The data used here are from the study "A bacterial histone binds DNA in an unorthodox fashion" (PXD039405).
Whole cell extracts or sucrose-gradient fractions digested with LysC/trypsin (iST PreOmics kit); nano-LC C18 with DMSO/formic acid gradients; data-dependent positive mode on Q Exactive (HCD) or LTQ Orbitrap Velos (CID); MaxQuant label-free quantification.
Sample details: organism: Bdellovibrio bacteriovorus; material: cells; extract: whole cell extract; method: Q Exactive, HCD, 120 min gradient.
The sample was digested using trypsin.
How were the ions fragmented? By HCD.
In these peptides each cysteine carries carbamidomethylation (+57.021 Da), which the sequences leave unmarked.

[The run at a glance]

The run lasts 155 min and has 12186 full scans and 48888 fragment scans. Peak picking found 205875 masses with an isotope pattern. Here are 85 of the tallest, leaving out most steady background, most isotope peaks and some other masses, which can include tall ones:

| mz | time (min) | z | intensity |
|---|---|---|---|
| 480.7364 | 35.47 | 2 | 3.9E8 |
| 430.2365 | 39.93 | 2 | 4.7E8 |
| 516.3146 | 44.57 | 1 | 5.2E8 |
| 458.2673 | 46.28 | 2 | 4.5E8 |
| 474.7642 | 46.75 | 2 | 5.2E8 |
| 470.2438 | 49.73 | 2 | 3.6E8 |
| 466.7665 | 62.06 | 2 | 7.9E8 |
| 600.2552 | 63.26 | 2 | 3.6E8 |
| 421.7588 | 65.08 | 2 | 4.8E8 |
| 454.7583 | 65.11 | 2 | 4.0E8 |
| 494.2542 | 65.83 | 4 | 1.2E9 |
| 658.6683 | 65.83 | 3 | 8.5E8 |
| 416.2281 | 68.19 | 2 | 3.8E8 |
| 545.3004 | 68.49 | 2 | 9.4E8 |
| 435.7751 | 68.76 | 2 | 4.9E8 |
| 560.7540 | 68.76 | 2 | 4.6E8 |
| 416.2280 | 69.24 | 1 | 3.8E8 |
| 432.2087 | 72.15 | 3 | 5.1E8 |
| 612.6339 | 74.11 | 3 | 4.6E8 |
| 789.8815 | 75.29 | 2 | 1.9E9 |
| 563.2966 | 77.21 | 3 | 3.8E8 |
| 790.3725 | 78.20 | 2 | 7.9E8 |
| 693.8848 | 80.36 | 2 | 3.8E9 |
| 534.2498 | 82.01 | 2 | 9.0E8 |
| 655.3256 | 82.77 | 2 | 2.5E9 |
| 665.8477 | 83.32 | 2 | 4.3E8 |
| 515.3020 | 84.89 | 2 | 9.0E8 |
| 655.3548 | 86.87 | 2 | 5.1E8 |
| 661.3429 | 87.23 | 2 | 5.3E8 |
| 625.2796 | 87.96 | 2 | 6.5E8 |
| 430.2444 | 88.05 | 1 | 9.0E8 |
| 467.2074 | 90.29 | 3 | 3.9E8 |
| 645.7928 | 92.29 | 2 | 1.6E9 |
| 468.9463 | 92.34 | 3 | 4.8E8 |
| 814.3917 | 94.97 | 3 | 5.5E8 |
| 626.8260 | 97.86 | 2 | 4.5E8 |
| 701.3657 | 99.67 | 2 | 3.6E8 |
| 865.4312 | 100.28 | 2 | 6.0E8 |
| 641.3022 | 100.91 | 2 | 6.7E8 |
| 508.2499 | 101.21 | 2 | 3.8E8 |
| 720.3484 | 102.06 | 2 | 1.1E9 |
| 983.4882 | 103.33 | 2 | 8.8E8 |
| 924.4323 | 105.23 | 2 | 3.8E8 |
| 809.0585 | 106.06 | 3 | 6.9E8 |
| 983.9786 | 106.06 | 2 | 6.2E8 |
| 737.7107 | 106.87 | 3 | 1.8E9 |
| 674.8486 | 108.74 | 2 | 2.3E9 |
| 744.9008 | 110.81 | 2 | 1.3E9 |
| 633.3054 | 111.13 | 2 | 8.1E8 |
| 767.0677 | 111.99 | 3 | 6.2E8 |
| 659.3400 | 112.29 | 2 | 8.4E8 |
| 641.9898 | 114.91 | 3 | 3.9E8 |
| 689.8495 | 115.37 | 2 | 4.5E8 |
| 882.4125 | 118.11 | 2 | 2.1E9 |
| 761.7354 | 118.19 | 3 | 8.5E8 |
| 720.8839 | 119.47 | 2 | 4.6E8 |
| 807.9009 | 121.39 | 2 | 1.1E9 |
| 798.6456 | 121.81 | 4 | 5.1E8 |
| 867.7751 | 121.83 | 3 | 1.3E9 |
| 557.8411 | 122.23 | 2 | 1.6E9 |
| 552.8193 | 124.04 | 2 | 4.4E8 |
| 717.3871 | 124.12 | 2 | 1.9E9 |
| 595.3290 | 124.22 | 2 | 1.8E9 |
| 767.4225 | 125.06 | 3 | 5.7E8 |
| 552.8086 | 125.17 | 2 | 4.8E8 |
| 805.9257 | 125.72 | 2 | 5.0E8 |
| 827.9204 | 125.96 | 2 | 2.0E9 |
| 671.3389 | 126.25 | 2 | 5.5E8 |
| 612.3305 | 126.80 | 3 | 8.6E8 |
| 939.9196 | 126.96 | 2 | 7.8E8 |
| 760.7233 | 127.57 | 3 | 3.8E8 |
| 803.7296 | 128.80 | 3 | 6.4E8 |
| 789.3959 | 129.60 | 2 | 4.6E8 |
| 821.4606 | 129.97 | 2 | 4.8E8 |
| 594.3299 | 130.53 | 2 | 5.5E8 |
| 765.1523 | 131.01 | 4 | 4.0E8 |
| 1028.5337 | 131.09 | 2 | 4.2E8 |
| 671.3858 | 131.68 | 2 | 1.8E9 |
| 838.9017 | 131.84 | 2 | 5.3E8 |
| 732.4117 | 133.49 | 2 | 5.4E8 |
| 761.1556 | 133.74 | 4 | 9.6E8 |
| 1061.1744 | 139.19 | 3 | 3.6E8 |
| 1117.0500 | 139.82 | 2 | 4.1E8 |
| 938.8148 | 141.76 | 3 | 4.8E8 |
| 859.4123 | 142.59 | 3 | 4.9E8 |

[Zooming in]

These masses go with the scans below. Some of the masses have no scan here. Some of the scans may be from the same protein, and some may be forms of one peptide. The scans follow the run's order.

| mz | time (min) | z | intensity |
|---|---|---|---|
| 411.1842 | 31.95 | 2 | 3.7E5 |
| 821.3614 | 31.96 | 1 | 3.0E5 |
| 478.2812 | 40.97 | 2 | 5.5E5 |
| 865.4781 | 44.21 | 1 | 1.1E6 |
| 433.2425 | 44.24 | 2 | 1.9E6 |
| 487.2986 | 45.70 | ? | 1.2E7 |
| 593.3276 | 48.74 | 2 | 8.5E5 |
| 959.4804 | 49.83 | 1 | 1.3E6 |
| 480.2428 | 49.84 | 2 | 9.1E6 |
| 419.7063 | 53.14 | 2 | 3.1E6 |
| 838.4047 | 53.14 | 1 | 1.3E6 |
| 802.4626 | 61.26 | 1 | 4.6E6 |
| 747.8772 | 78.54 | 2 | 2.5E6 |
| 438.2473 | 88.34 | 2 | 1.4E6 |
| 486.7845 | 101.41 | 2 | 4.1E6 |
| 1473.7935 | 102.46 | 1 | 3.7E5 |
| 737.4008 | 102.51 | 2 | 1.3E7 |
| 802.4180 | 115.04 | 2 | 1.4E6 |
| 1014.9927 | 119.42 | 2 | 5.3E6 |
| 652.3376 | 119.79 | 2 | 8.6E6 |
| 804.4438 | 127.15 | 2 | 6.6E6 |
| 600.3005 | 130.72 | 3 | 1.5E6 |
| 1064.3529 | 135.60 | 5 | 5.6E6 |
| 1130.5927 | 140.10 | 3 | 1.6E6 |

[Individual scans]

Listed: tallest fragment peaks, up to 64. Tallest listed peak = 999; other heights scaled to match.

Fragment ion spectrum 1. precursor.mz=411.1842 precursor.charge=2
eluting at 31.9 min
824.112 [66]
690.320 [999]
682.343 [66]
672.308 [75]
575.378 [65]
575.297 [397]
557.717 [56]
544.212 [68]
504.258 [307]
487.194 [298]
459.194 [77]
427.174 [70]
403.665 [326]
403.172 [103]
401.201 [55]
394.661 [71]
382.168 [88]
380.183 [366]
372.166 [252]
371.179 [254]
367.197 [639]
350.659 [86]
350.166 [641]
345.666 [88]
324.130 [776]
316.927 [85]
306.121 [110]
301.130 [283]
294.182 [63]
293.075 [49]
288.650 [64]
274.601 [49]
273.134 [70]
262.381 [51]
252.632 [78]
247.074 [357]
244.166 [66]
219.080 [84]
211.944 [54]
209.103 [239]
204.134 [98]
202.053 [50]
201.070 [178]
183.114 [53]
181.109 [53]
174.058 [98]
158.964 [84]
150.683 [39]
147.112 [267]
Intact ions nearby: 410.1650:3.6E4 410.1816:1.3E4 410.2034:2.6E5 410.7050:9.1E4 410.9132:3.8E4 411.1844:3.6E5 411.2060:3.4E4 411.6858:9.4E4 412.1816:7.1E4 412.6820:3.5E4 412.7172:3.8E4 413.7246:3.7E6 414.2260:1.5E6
Interpretation: MDAHYGK 99%
Protein: Gamma-glutamylcyclotransferase (Bd1350, Q6MNB0)
Explained peaks:
- y1, 147.11
- AH-28 internal, 181.11
- y2, 204.13
- AH internal, 209.10
- a2, 219.08
- b2, 247.07
- y4^2, 252.63
- HY-28 internal, 273.13
- HY internal, 301.13
- DAH internal, 324.13
- y6^2, 345.67
- y3, 367.20
- AHY internal, 372.17
- DAHY internal, 487.19
- y4, 504.26
- y5, 575.30
- y6-18, 672.31
- y6, 690.32

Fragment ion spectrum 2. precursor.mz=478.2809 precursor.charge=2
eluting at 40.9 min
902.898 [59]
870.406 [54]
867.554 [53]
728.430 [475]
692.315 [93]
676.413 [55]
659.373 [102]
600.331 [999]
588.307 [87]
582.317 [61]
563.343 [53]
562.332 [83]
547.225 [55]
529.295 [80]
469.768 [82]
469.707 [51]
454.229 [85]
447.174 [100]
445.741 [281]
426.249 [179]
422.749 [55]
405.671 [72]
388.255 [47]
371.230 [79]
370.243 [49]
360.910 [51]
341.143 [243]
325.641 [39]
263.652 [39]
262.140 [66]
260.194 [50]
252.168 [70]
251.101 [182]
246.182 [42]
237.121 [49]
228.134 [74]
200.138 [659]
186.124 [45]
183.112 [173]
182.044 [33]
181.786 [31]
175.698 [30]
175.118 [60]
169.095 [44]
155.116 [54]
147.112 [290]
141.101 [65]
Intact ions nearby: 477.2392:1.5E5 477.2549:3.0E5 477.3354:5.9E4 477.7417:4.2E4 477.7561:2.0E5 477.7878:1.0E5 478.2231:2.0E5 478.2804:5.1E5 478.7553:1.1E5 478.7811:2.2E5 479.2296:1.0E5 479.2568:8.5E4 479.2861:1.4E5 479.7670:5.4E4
Interpretation: NIKPDQLK 95%
Protein: tRNA 2-selenouridine synthase (selU, Q6MK43)
Explained peaks:
- y1, 147.11
- a2, 200.14
- b2, 228.13
- y2, 260.19
- PDQ internal, 341.14
- y3-18, 370.24
- y3-17, 371.23
- y3, 388.26
- PDQL internal, 454.23
- p-17^2, 469.77
- y5-18, 582.32
- y5, 600.33
- y6, 728.43

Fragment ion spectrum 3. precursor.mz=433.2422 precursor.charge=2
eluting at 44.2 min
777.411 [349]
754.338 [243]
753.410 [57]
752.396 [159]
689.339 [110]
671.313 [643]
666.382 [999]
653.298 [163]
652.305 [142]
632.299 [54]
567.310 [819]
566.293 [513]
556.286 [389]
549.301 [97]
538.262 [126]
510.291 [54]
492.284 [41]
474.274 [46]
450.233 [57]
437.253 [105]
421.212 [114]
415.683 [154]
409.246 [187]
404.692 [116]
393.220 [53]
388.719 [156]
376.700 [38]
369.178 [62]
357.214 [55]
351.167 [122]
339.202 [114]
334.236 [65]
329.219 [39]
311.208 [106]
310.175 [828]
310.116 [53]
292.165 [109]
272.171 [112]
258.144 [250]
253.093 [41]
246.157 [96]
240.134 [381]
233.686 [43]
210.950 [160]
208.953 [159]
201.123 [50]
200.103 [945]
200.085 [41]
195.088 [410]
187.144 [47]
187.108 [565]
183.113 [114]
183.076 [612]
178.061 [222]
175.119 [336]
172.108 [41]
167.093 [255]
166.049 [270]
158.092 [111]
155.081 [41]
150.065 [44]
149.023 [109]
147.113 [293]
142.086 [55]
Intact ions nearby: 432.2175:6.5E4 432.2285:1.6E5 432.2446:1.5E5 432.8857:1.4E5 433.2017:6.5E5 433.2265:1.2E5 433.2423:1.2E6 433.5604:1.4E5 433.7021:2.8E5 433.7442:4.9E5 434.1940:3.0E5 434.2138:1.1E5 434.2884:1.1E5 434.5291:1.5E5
Interpretation: AQVGTVYK 99%
Protein: tRNA 2-selenouridine synthase (selU, Q6MK43)
Explained peaks:
- y1, 147.11
- a2, 172.11
- b2-17, 183.08
- TV-18 internal, 183.11
- b2, 200.10
- TV internal, 201.12
- VGT-18 internal, 240.13
- VGT internal, 258.14
- y2-18, 292.17
- y2, 310.18
- VGTV internal, 357.21
- y7-18^2, 388.72
- y3, 409.25
- y4-18, 492.28
- y4, 510.29
- y5-18, 549.30
- y5, 567.31
- y6, 666.38
- y7-17, 777.41

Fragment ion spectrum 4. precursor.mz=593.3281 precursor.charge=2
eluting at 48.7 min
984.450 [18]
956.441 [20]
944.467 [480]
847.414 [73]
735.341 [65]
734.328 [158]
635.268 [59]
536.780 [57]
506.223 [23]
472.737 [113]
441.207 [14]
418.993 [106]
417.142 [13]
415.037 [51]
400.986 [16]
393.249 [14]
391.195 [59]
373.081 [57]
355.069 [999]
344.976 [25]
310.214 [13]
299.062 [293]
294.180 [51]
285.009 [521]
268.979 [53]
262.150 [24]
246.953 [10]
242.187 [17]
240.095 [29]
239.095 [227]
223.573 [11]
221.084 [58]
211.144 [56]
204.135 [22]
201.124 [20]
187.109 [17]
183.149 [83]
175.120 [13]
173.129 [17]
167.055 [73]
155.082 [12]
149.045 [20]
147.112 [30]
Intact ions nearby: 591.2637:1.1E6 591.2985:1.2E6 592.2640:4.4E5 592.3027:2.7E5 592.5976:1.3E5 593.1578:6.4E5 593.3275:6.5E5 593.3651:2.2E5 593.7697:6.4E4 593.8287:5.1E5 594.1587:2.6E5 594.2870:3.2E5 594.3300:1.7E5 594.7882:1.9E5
Interpretation: IKPLVEDESR 99%
Protein: tRNA 2-selenouridine synthase (selU, Q6MK43)
Explained peaks:
- y1, 175.12
- b2, 242.19
- y2, 262.15
- PLV internal, 310.21
- y3, 391.20
- y8^2, 472.74
- y4, 506.22
- y9^2, 536.78
- y5, 635.27
- y6, 734.33
- y7, 847.41
- y8, 944.47

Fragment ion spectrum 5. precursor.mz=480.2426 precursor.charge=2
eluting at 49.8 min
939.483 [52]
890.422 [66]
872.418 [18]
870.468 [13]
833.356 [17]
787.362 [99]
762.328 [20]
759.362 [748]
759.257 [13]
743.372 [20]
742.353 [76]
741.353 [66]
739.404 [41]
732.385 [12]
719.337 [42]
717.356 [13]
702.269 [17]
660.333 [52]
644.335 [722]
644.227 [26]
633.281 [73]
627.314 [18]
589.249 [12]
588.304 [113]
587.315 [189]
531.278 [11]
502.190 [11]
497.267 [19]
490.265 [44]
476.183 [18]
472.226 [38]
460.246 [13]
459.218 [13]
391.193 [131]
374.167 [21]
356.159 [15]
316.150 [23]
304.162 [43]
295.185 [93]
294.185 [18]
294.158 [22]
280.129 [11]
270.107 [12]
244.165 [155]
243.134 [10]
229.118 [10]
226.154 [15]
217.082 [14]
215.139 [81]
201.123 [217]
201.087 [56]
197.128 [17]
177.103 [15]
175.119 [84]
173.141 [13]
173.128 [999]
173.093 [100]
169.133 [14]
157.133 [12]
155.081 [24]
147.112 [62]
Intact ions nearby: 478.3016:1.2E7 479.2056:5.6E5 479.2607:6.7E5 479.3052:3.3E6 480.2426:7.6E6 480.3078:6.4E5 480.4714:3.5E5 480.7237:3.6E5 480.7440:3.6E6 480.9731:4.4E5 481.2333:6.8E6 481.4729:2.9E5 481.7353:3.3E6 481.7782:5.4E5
Interpretation: SLDGPVSER 99%
Protein: Gamma-glutamylcyclotransferase (Bd1350, Q6MNB0)
Explained peaks:
- GP internal, 155.08
- PV-28 internal, 169.13
- a2, 173.13
- y1, 175.12
- PV internal, 197.13
- b2, 201.12
- SE internal, 217.08
- LD internal, 229.12
- DGP internal, 270.11
- y5^2, 294.16
- y2, 304.16
- b3, 316.15
- y3-17, 374.17
- y3, 391.19
- y4, 490.27
- y5, 587.32
- y6-17, 627.31
- y6, 644.34
- y7-18, 741.35
- y7, 759.36

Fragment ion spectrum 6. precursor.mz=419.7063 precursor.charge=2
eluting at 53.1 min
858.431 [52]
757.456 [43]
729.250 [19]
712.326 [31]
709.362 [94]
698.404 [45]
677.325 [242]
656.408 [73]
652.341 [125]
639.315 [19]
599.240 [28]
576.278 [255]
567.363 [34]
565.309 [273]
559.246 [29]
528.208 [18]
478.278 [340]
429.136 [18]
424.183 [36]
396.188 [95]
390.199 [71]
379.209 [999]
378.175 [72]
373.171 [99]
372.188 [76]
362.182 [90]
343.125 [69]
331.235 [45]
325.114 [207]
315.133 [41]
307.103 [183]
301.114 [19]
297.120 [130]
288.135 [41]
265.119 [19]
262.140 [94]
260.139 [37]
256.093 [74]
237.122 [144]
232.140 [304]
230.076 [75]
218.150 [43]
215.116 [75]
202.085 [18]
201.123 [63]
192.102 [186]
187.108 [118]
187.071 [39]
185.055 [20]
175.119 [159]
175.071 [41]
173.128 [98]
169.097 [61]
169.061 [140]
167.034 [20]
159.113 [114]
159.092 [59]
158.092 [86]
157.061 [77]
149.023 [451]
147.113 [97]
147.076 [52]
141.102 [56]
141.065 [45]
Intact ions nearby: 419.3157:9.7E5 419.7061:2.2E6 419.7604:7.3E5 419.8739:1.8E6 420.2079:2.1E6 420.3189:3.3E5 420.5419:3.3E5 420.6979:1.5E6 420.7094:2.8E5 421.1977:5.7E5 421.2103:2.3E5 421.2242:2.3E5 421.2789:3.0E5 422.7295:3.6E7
Interpretation: EGSSVFGR 99%
Protein: Gamma-glutamylcyclotransferase (Bd1350, Q6MNB0)
Explained peaks:
- SS-28 internal, 147.08
- SS-18 internal, 157.06
- y1-17, 158.09
- SV-28 internal, 159.11
- b2-18, 169.06
- SV-18 internal, 169.10
- SS internal, 175.07
- y1, 175.12
- b2, 187.07
- SV internal, 187.11
- y2-17, 215.12
- y2, 232.14
- b3-18, 256.09
- b4-18, 343.13
- y3-17, 362.18
- y3, 379.21
- y4, 478.28
- y5, 565.31
- y6, 652.34
- y7, 709.36
Probable second peptide in the scan: VDNACMHVLAK, charge 3, m/z 419.87; its peaks: y1 147.11, y2 218.15, y3 331.24, y5 567.36, y6 698.40, y7 858.43

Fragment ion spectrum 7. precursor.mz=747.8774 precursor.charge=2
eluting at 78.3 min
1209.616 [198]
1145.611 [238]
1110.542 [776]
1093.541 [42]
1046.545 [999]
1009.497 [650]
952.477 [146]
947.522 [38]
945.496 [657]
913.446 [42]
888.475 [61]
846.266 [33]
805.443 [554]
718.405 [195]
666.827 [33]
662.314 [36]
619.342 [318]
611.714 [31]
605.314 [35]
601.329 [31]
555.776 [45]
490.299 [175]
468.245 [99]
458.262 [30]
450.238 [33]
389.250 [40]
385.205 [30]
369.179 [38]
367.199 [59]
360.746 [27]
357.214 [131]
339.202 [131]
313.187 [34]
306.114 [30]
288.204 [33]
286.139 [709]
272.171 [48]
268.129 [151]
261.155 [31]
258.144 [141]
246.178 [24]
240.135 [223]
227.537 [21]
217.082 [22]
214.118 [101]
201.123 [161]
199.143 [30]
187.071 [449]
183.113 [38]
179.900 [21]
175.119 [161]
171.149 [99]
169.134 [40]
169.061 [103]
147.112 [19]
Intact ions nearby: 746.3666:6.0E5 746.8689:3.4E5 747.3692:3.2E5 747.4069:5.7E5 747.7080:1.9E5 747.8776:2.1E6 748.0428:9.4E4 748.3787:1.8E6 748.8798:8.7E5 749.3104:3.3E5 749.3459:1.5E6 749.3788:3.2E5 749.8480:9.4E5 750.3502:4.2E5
Interpretation: EGVVTGM[Oxidation]SVETTLR 99%
Protein: Gamma-glutamylcyclotransferase (Bd1350, Q6MNB0)
Explained peaks:
- b2-18, 169.06
- VV-28 internal, 171.15
- y1, 175.12
- VT-18 internal, 183.11
- b2, 187.07
- VV internal, 199.14
- VT internal, 201.12
- a3, 258.14
- b3-18, 268.13
- b3, 286.14
- y2, 288.20
- TGM[Oxidation] internal, 306.11
- a4, 357.21
- b4-18, 367.20
- b4, 385.21
- y3, 389.25
- b5-18, 468.25
- y4, 490.30
- y10^2, 555.78
- y5-18, 601.33
- y11^2, 605.31
- y5, 619.34
- y6, 718.41
- y7, 805.44
- y8-64, 888.48
- y9-64, 945.50
- y8, 952.48
- y9, 1009.50
- y10-64, 1046.55
- y10, 1110.54
- y11-64, 1145.61
- y11, 1209.62

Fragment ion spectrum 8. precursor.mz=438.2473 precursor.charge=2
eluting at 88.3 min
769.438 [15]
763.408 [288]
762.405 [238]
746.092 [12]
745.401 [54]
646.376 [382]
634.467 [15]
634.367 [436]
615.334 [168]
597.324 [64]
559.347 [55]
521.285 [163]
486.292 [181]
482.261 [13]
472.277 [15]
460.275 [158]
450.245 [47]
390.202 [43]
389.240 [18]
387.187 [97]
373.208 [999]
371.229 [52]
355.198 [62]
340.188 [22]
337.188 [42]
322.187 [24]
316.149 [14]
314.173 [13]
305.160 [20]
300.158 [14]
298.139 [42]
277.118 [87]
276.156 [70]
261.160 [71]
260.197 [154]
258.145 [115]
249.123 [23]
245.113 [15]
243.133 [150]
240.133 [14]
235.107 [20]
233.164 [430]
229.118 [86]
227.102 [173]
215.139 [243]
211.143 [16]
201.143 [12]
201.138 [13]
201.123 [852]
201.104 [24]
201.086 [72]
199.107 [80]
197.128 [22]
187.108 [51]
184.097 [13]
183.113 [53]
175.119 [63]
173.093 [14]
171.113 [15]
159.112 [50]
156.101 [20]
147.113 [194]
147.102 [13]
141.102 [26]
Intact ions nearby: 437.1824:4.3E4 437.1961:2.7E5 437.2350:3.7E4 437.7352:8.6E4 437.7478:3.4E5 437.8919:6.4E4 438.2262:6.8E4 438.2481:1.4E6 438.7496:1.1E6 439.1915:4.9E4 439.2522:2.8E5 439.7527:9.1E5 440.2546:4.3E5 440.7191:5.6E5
Interpretation: LFEIPEK 99%
Protein: Gamma-glutamylcyclotransferase (Bd1350, Q6MNB0)
Explained peaks:
- y1, 147.11
- a2, 233.16
- y2-18, 258.15
- b2, 261.16
- y2, 276.16
- EIP internal, 340.19
- y3-18, 355.20
- y3, 373.21
- b3, 390.20
- y4, 486.29
- y5-18, 597.32
- y5, 615.33
- y6, 762.41

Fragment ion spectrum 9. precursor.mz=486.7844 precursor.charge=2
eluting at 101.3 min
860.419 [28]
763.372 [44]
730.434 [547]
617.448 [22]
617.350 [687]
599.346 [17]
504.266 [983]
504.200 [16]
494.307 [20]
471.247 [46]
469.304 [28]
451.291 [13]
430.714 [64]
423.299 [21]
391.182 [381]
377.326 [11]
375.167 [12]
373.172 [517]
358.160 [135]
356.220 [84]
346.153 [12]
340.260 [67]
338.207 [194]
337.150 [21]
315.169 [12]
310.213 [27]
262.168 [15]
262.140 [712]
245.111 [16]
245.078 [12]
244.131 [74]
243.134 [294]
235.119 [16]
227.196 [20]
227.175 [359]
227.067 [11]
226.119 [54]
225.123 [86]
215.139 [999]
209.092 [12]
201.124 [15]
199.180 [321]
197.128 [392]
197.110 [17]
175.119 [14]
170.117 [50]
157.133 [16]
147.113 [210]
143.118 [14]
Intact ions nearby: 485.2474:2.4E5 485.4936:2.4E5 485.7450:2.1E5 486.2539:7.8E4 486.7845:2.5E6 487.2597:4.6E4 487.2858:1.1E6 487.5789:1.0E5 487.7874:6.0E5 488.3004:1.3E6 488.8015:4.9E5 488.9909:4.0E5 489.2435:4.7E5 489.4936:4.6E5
Interpretation: EILLLEDK 99%
Protein: tRNA 2-selenouridine synthase (selU, Q6MK43)
Explained peaks:
- y1, 147.11
- IL-28 internal, 199.18
- a2, 215.14
- b2-18, 225.12
- ED-18 internal, 227.07
- IL internal, 227.18
- b2, 243.13
- y2-18, 244.13
- ED internal, 245.08
- y2-17, 245.11
- y2, 262.14
- b3-18, 338.21
- ILL internal, 340.26
- b3, 356.22
- LED internal, 358.16
- y3-18, 373.17
- y3, 391.18
- b4-18, 451.29
- b4, 469.30
- LLED internal, 471.25
- y4, 504.27
- y5, 617.35
- y6, 730.43

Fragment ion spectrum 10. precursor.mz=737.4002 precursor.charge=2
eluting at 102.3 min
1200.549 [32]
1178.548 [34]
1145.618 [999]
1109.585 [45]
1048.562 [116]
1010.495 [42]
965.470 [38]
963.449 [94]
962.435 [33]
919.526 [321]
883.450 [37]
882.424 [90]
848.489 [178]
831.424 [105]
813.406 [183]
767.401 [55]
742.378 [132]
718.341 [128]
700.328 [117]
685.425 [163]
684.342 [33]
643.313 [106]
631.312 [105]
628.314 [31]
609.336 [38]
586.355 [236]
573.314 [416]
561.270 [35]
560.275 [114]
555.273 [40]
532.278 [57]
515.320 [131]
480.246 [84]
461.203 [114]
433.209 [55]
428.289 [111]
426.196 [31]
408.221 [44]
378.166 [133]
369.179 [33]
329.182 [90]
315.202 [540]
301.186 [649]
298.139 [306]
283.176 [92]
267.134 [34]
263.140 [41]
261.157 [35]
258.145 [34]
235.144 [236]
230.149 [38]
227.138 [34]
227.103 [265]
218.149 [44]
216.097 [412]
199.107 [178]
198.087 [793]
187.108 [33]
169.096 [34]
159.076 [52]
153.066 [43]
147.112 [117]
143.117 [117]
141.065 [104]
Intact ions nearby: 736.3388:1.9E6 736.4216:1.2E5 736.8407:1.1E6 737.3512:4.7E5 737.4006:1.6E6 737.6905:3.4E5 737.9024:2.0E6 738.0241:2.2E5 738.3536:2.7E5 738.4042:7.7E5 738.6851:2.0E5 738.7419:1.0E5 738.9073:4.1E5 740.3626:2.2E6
Interpretation: ASGLPEAYVASLPAK 99%
Protein: Gamma-glutamylcyclotransferase (Bd1350, Q6MNB0)
Explained peaks:
- b2-18, 141.07
- y1, 147.11
- b2, 159.08
- PA internal, 169.10
- b3-18, 198.09
- PE-28 internal, 199.11
- b3, 216.10
- y2, 218.15
- PE internal, 227.10
- YV-28 internal, 235.14
- SGL internal, 258.15
- YV internal, 263.14
- PEA internal, 298.14
- a4, 301.19
- y3, 315.20
- b4, 329.18
- b5-18, 408.22
- y4, 428.29
- PEAY internal, 461.20
- y5, 515.32
- b6, 555.27
- PEAYV internal, 560.28
- y11^2, 573.31
- y6, 586.36
- PEAYVA internal, 631.31
- y7, 685.43
- y8, 848.49
- y9, 919.53
- y10, 1048.56
- y11, 1145.62

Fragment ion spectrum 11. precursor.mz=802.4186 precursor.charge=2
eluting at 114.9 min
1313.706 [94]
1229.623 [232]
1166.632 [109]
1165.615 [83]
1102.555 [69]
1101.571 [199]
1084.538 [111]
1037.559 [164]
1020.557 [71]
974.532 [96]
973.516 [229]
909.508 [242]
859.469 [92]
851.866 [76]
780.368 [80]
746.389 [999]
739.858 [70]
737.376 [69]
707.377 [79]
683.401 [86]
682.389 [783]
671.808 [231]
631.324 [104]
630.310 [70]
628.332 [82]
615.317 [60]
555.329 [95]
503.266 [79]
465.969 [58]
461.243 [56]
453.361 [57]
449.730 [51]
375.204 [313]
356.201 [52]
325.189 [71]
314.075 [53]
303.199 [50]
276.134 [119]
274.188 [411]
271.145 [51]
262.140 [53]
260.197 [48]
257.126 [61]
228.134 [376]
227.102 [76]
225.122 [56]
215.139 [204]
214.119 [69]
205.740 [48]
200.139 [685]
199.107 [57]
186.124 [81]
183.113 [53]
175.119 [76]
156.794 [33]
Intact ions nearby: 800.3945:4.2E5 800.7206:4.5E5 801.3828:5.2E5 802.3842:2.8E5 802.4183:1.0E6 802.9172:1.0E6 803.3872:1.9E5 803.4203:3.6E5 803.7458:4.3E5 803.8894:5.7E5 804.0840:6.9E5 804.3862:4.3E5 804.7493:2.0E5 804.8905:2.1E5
Interpretation: NLFQQNIPLM[Oxidation]DVR 99%
Protein: tRNA 2-selenouridine synthase (selU, Q6MK43)
Explained peaks:
- y1, 175.12
- a2, 200.14
- b2, 228.13
- QQ internal, 257.13
- y2, 274.19
- FQ internal, 276.13
- NIP internal, 325.19
- b3, 375.20
- b4, 503.27
- y10^2, 615.32
- b5, 631.32
- y6-64, 682.39
- y6, 746.39
- y7, 859.47
- y8, 973.52
- y9-17, 1084.54
- y9, 1101.57
- y10, 1229.62

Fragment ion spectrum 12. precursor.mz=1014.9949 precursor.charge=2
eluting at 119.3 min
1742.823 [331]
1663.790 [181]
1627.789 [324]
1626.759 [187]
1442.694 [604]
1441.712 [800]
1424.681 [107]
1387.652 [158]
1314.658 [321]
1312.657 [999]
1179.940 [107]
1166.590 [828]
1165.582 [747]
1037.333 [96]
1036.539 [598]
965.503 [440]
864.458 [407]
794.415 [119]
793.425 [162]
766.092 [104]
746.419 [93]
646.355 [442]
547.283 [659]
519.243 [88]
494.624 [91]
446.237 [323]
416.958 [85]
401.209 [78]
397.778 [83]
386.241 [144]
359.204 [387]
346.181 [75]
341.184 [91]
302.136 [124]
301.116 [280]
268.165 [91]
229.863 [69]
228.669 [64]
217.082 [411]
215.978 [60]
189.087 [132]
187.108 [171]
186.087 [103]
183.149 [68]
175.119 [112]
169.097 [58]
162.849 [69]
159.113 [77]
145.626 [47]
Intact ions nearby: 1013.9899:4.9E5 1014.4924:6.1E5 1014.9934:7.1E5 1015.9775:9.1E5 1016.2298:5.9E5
Interpretation: VSVDGQEFEATAFVTSPSR at M+2 99%
Protein: Gamma-glutamylcyclotransferase (Bd1350, Q6MNB0)
Explained peaks:
- a2, 159.11
- b2-18, 169.10
- y1, 175.12
- GQ internal, 186.09
- b2, 187.11
- TS internal, 189.09
- b3-18, 268.17
- DGQ internal, 301.12
- SVD internal, 302.14
- y3, 359.20
- b4, 401.21
- y4, 446.24
- y5, 547.28
- y6, 646.36
- y7, 793.43
- y8, 864.46
- y9, 965.50
- y10, 1036.54
- y11, 1165.58
- y11 iso1, 1166.59
- y12, 1312.66
- y13-17, 1424.68
- y13, 1441.71
- y15, 1626.76

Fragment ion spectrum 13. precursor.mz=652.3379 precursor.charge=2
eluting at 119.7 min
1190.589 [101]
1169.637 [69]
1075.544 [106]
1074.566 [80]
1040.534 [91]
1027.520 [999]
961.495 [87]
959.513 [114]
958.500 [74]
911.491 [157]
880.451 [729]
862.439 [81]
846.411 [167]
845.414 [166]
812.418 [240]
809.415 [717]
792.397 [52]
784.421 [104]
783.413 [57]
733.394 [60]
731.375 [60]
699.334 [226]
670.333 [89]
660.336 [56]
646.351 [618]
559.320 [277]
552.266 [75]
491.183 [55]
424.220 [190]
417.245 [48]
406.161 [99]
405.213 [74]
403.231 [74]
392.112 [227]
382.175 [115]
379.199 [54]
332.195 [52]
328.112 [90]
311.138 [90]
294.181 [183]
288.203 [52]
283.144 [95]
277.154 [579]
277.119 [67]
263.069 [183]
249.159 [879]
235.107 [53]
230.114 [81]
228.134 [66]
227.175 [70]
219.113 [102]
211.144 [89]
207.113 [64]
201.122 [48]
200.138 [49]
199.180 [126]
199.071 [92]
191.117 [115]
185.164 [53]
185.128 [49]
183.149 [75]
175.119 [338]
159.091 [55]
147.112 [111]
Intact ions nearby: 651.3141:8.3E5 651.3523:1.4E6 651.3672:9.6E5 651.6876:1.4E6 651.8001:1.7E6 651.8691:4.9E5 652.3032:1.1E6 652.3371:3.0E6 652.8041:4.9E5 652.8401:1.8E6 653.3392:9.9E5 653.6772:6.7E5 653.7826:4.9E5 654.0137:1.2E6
Interpretation: LYFAYSGVLDR 99%
Protein: Gamma-glutamylcyclotransferase (Bd1350, Q6MNB0)
Explained peaks:
- y1, 175.12
- FA-28 internal, 191.12
- AY-28 internal, 207.11
- FA internal, 219.11
- AY internal, 235.11
- a2, 249.16
- b2, 277.15
- YF-28 internal, 283.14
- YF internal, 311.14
- YFA internal, 382.18
- y3, 403.23
- y7^2, 405.21
- b3, 424.22
- y5, 559.32
- y6, 646.35
- y7, 809.42
- y8-18, 862.44
- y8, 880.45
- y9, 1027.52
- y10, 1190.59

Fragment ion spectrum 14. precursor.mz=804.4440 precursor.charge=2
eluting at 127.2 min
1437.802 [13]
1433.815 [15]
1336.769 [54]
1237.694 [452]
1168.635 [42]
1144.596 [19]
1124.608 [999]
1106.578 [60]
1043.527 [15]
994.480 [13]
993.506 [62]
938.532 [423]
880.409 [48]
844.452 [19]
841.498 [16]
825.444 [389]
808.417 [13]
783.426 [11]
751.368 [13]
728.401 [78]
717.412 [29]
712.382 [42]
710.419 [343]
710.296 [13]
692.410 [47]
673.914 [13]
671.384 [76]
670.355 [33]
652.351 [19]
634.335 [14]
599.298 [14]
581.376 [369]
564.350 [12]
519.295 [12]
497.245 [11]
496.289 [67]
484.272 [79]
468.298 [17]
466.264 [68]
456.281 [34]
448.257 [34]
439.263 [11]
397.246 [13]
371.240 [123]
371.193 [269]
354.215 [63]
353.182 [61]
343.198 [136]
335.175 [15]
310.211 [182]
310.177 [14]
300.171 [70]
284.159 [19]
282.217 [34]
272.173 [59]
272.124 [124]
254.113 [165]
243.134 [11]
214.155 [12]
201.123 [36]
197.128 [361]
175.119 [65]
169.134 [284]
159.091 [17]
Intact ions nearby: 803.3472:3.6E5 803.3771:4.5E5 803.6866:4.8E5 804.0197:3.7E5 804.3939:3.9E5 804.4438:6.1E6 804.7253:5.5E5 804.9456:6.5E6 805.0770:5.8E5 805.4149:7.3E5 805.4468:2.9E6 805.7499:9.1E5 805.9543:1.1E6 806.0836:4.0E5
Interpretation: SSPVIWIDEPLPVR 99%
Protein: tRNA 2-selenouridine synthase (selU, Q6MK43)
Explained peaks:
- W immonium, 159.09
- PV-28 internal, 169.13
- y1, 175.12
- PV internal, 197.13
- b3-18, 254.11
- b3, 272.12
- SPV internal, 284.16
- IW internal, 300.17
- PVI internal, 310.21
- a4, 343.20
- b4-18, 353.18
- y3-17, 354.22
- b4, 371.19
- y3, 371.24
- SPVI internal, 397.25
- a5, 456.28
- b5-18, 466.26
- b5, 484.27
- PVIW internal, 496.29
- y5-17, 564.35
- y5, 581.38
- b6-18, 652.35
- b6, 670.36
- y6-18, 692.41
- y6, 710.42
- y12^2, 717.41
- y7-17, 808.42
- y7, 825.44
- y8, 938.53
- y9, 1124.61
- y10, 1237.69
- y11, 1336.77
- y12, 1433.82
Probable second peptide in the scan: HLEEIEEILYTSDLGPATVQR, charge 3, m/z 805.08; its peaks: y6 671.38, y7 728.40, b7 880.41, b9 1106.58, y11 1144.60

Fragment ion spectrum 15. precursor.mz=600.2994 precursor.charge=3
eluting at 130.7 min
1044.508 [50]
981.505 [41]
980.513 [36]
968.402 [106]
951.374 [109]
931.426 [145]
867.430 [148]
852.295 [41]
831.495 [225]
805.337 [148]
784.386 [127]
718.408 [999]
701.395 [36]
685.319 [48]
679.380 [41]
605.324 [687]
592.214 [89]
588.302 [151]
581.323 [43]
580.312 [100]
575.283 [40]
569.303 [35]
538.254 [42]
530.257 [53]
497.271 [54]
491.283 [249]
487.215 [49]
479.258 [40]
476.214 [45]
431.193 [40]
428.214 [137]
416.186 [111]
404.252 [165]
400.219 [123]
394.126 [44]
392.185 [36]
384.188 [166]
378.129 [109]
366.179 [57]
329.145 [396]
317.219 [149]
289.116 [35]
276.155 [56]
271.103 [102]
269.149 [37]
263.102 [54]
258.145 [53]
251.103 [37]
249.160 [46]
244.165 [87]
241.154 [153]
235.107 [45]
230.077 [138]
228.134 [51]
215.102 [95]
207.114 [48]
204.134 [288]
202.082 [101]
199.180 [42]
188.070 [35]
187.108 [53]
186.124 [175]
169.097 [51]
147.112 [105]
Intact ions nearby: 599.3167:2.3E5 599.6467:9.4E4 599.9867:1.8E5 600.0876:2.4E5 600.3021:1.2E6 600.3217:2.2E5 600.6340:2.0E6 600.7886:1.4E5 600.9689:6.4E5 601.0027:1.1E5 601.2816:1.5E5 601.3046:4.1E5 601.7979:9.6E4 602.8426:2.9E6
Interpretation: VDNVFDDYILNSSIGK 99%
Protein: tRNA 2-selenouridine synthase (selU, Q6MK43)
Explained peaks:
- y1, 147.11
- y2-18, 186.12
- a2, 187.11
- NS internal, 202.08
- y2, 204.13
- b2, 215.10
- LN internal, 228.13
- DN internal, 230.08
- FD-28 internal, 235.11
- SIG internal, 258.15
- FD internal, 263.10
- NSS-18 internal, 271.10
- NSS internal, 289.12
- y3, 317.22
- b3, 329.15
- FDD internal, 378.13
- DYI internal, 392.19
- DDY internal, 394.13
- a4, 400.22
- y4, 404.25
- b4, 428.21
- DNVF internal, 476.21
- y5, 491.28
- b5, 575.28
- y6-17, 588.30
- y6, 605.32
- y7, 718.41
- y14-17^2, 784.39
- b7, 805.34
- y8, 831.50
- b8-17, 951.37
- b8, 968.40

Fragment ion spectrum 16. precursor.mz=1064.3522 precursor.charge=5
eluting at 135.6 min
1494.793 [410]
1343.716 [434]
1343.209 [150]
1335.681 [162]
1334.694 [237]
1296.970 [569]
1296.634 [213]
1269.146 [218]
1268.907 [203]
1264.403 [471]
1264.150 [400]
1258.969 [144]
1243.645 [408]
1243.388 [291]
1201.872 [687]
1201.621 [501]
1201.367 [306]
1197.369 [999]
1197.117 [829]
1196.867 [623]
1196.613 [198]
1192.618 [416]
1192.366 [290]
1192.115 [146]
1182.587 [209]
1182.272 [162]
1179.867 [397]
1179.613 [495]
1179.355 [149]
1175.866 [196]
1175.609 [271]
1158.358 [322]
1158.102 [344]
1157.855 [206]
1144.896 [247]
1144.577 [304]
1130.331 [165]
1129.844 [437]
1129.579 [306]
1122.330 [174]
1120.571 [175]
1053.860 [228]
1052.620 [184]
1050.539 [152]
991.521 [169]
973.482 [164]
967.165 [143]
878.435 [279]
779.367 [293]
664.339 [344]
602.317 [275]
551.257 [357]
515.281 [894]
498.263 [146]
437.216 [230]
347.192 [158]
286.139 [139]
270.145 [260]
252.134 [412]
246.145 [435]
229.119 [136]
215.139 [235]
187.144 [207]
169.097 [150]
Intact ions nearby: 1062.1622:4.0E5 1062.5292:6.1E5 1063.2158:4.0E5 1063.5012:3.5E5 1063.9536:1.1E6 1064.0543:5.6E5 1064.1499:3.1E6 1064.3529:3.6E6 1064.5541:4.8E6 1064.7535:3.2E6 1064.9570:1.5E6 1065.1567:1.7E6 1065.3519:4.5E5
Interpretation: no confident match

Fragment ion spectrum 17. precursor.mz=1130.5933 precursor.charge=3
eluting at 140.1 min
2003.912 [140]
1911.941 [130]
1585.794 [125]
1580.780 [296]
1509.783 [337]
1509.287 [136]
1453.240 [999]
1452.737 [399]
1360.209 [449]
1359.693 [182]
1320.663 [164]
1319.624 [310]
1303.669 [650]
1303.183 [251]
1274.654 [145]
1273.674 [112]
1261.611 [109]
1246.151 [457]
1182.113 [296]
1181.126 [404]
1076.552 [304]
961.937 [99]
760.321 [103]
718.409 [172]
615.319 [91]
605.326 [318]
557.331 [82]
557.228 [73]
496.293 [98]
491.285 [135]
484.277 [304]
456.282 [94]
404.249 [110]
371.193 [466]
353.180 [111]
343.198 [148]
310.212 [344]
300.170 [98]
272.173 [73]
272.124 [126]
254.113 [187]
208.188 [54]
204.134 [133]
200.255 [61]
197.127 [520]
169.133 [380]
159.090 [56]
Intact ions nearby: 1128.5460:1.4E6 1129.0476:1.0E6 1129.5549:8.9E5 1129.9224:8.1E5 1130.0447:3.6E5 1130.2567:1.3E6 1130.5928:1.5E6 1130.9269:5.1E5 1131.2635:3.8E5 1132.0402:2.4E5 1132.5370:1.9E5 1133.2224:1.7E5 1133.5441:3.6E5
Interpretation: SSPVIWIDEPLPVRVDNVFDDYILNSSIGK at M+2 70% or SSPVIWIDEPLPVRVDN[Deamidated]VFDDYILNSSIGK at M+1 15%
Protein: tRNA 2-selenouridine synthase (selU, Q6MK43)
Explained peaks (top candidate):
- W immonium, 159.09
- y2, 204.13
- b3-18, 254.11
- b3, 272.12
- PVI internal, 310.21
- a4, 343.20
- b4-18, 353.18
- b4, 371.19
- y4, 404.25
- a5, 456.28
- b5, 484.28
- y5, 491.29
- PVIW internal, 496.29
- y6, 605.33
- y7, 718.41
- y21^2, 1181.13
- y24^2, 1359.69
- y25^2, 1452.74
- y25^2 iso1, 1453.24
- y26^2, 1509.29
- y26^2 iso1, 1509.78

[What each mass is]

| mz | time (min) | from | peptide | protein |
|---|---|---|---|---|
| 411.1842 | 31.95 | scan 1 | MDAHYGK | Gamma-glutamylcyclotransferase (Q6MNB0) |
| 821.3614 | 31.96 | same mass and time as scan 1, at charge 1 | MDAHYGK | Gamma-glutamylcyclotransferase (Q6MNB0) |
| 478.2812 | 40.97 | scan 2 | NIKPDQLK | selU |
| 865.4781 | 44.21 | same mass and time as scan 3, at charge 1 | AQVGTVYK | selU |
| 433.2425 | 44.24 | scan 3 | AQVGTVYK | selU |
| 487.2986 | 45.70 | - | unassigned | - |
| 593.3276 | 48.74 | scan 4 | IKPLVEDESR | selU |
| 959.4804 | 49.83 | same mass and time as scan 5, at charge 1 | SLDGPVSER | Gamma-glutamylcyclotransferase (Q6MNB0) |
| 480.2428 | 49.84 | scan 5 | SLDGPVSER | Gamma-glutamylcyclotransferase (Q6MNB0) |
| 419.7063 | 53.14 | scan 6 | EGSSVFGR | Gamma-glutamylcyclotransferase (Q6MNB0) |
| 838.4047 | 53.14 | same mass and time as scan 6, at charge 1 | EGSSVFGR | Gamma-glutamylcyclotransferase (Q6MNB0) |
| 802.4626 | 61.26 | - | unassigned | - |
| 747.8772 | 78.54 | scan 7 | EGVVTGM[Oxidation]SVETTLR | Gamma-glutamylcyclotransferase (Q6MNB0) |
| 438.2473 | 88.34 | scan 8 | LFEIPEK | Gamma-glutamylcyclotransferase (Q6MNB0) |
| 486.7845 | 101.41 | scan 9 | EILLLEDK | selU |
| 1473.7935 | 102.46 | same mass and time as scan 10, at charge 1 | ASGLPEAYVASLPAK | Gamma-glutamylcyclotransferase (Q6MNB0) |
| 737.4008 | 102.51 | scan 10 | ASGLPEAYVASLPAK | Gamma-glutamylcyclotransferase (Q6MNB0) |
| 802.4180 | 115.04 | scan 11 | NLFQQNIPLM[Oxidation]DVR | selU |
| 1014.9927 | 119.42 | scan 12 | VSVDGQEFEATAFVTSPSR at M+2 | Gamma-glutamylcyclotransferase (Q6MNB0) |
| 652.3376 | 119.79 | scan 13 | LYFAYSGVLDR | Gamma-glutamylcyclotransferase (Q6MNB0) |
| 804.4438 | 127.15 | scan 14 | SSPVIWIDEPLPVR | selU |
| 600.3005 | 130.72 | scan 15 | VDNVFDDYILNSSIGK | selU |
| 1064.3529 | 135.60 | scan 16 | unassigned | - |
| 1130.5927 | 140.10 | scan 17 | SSPVIWIDEPLPVRVDNVFDDYILNSSIGK at M+2 (uncertain) | selU |

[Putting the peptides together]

- Scans 1, 5, 6, 7, 8, 10, 12 and 13: 8 peptides of Gamma-glutamylcyclotransferase (Bd1350, Q6MNB0). These scans cover residues 1-7, 22-32, 82-96, 105-137, 139-147 and 158-172 of its 177 residues.
- Scans 2, 3, 4, 9, 11, 14, 15 and 17: 8 peptides of tRNA 2-selenouridine synthase (selU, Q6MK43). These scans cover residues 5-25, 50-57, 203-210, 215-224 and 241-270 of its 379 residues.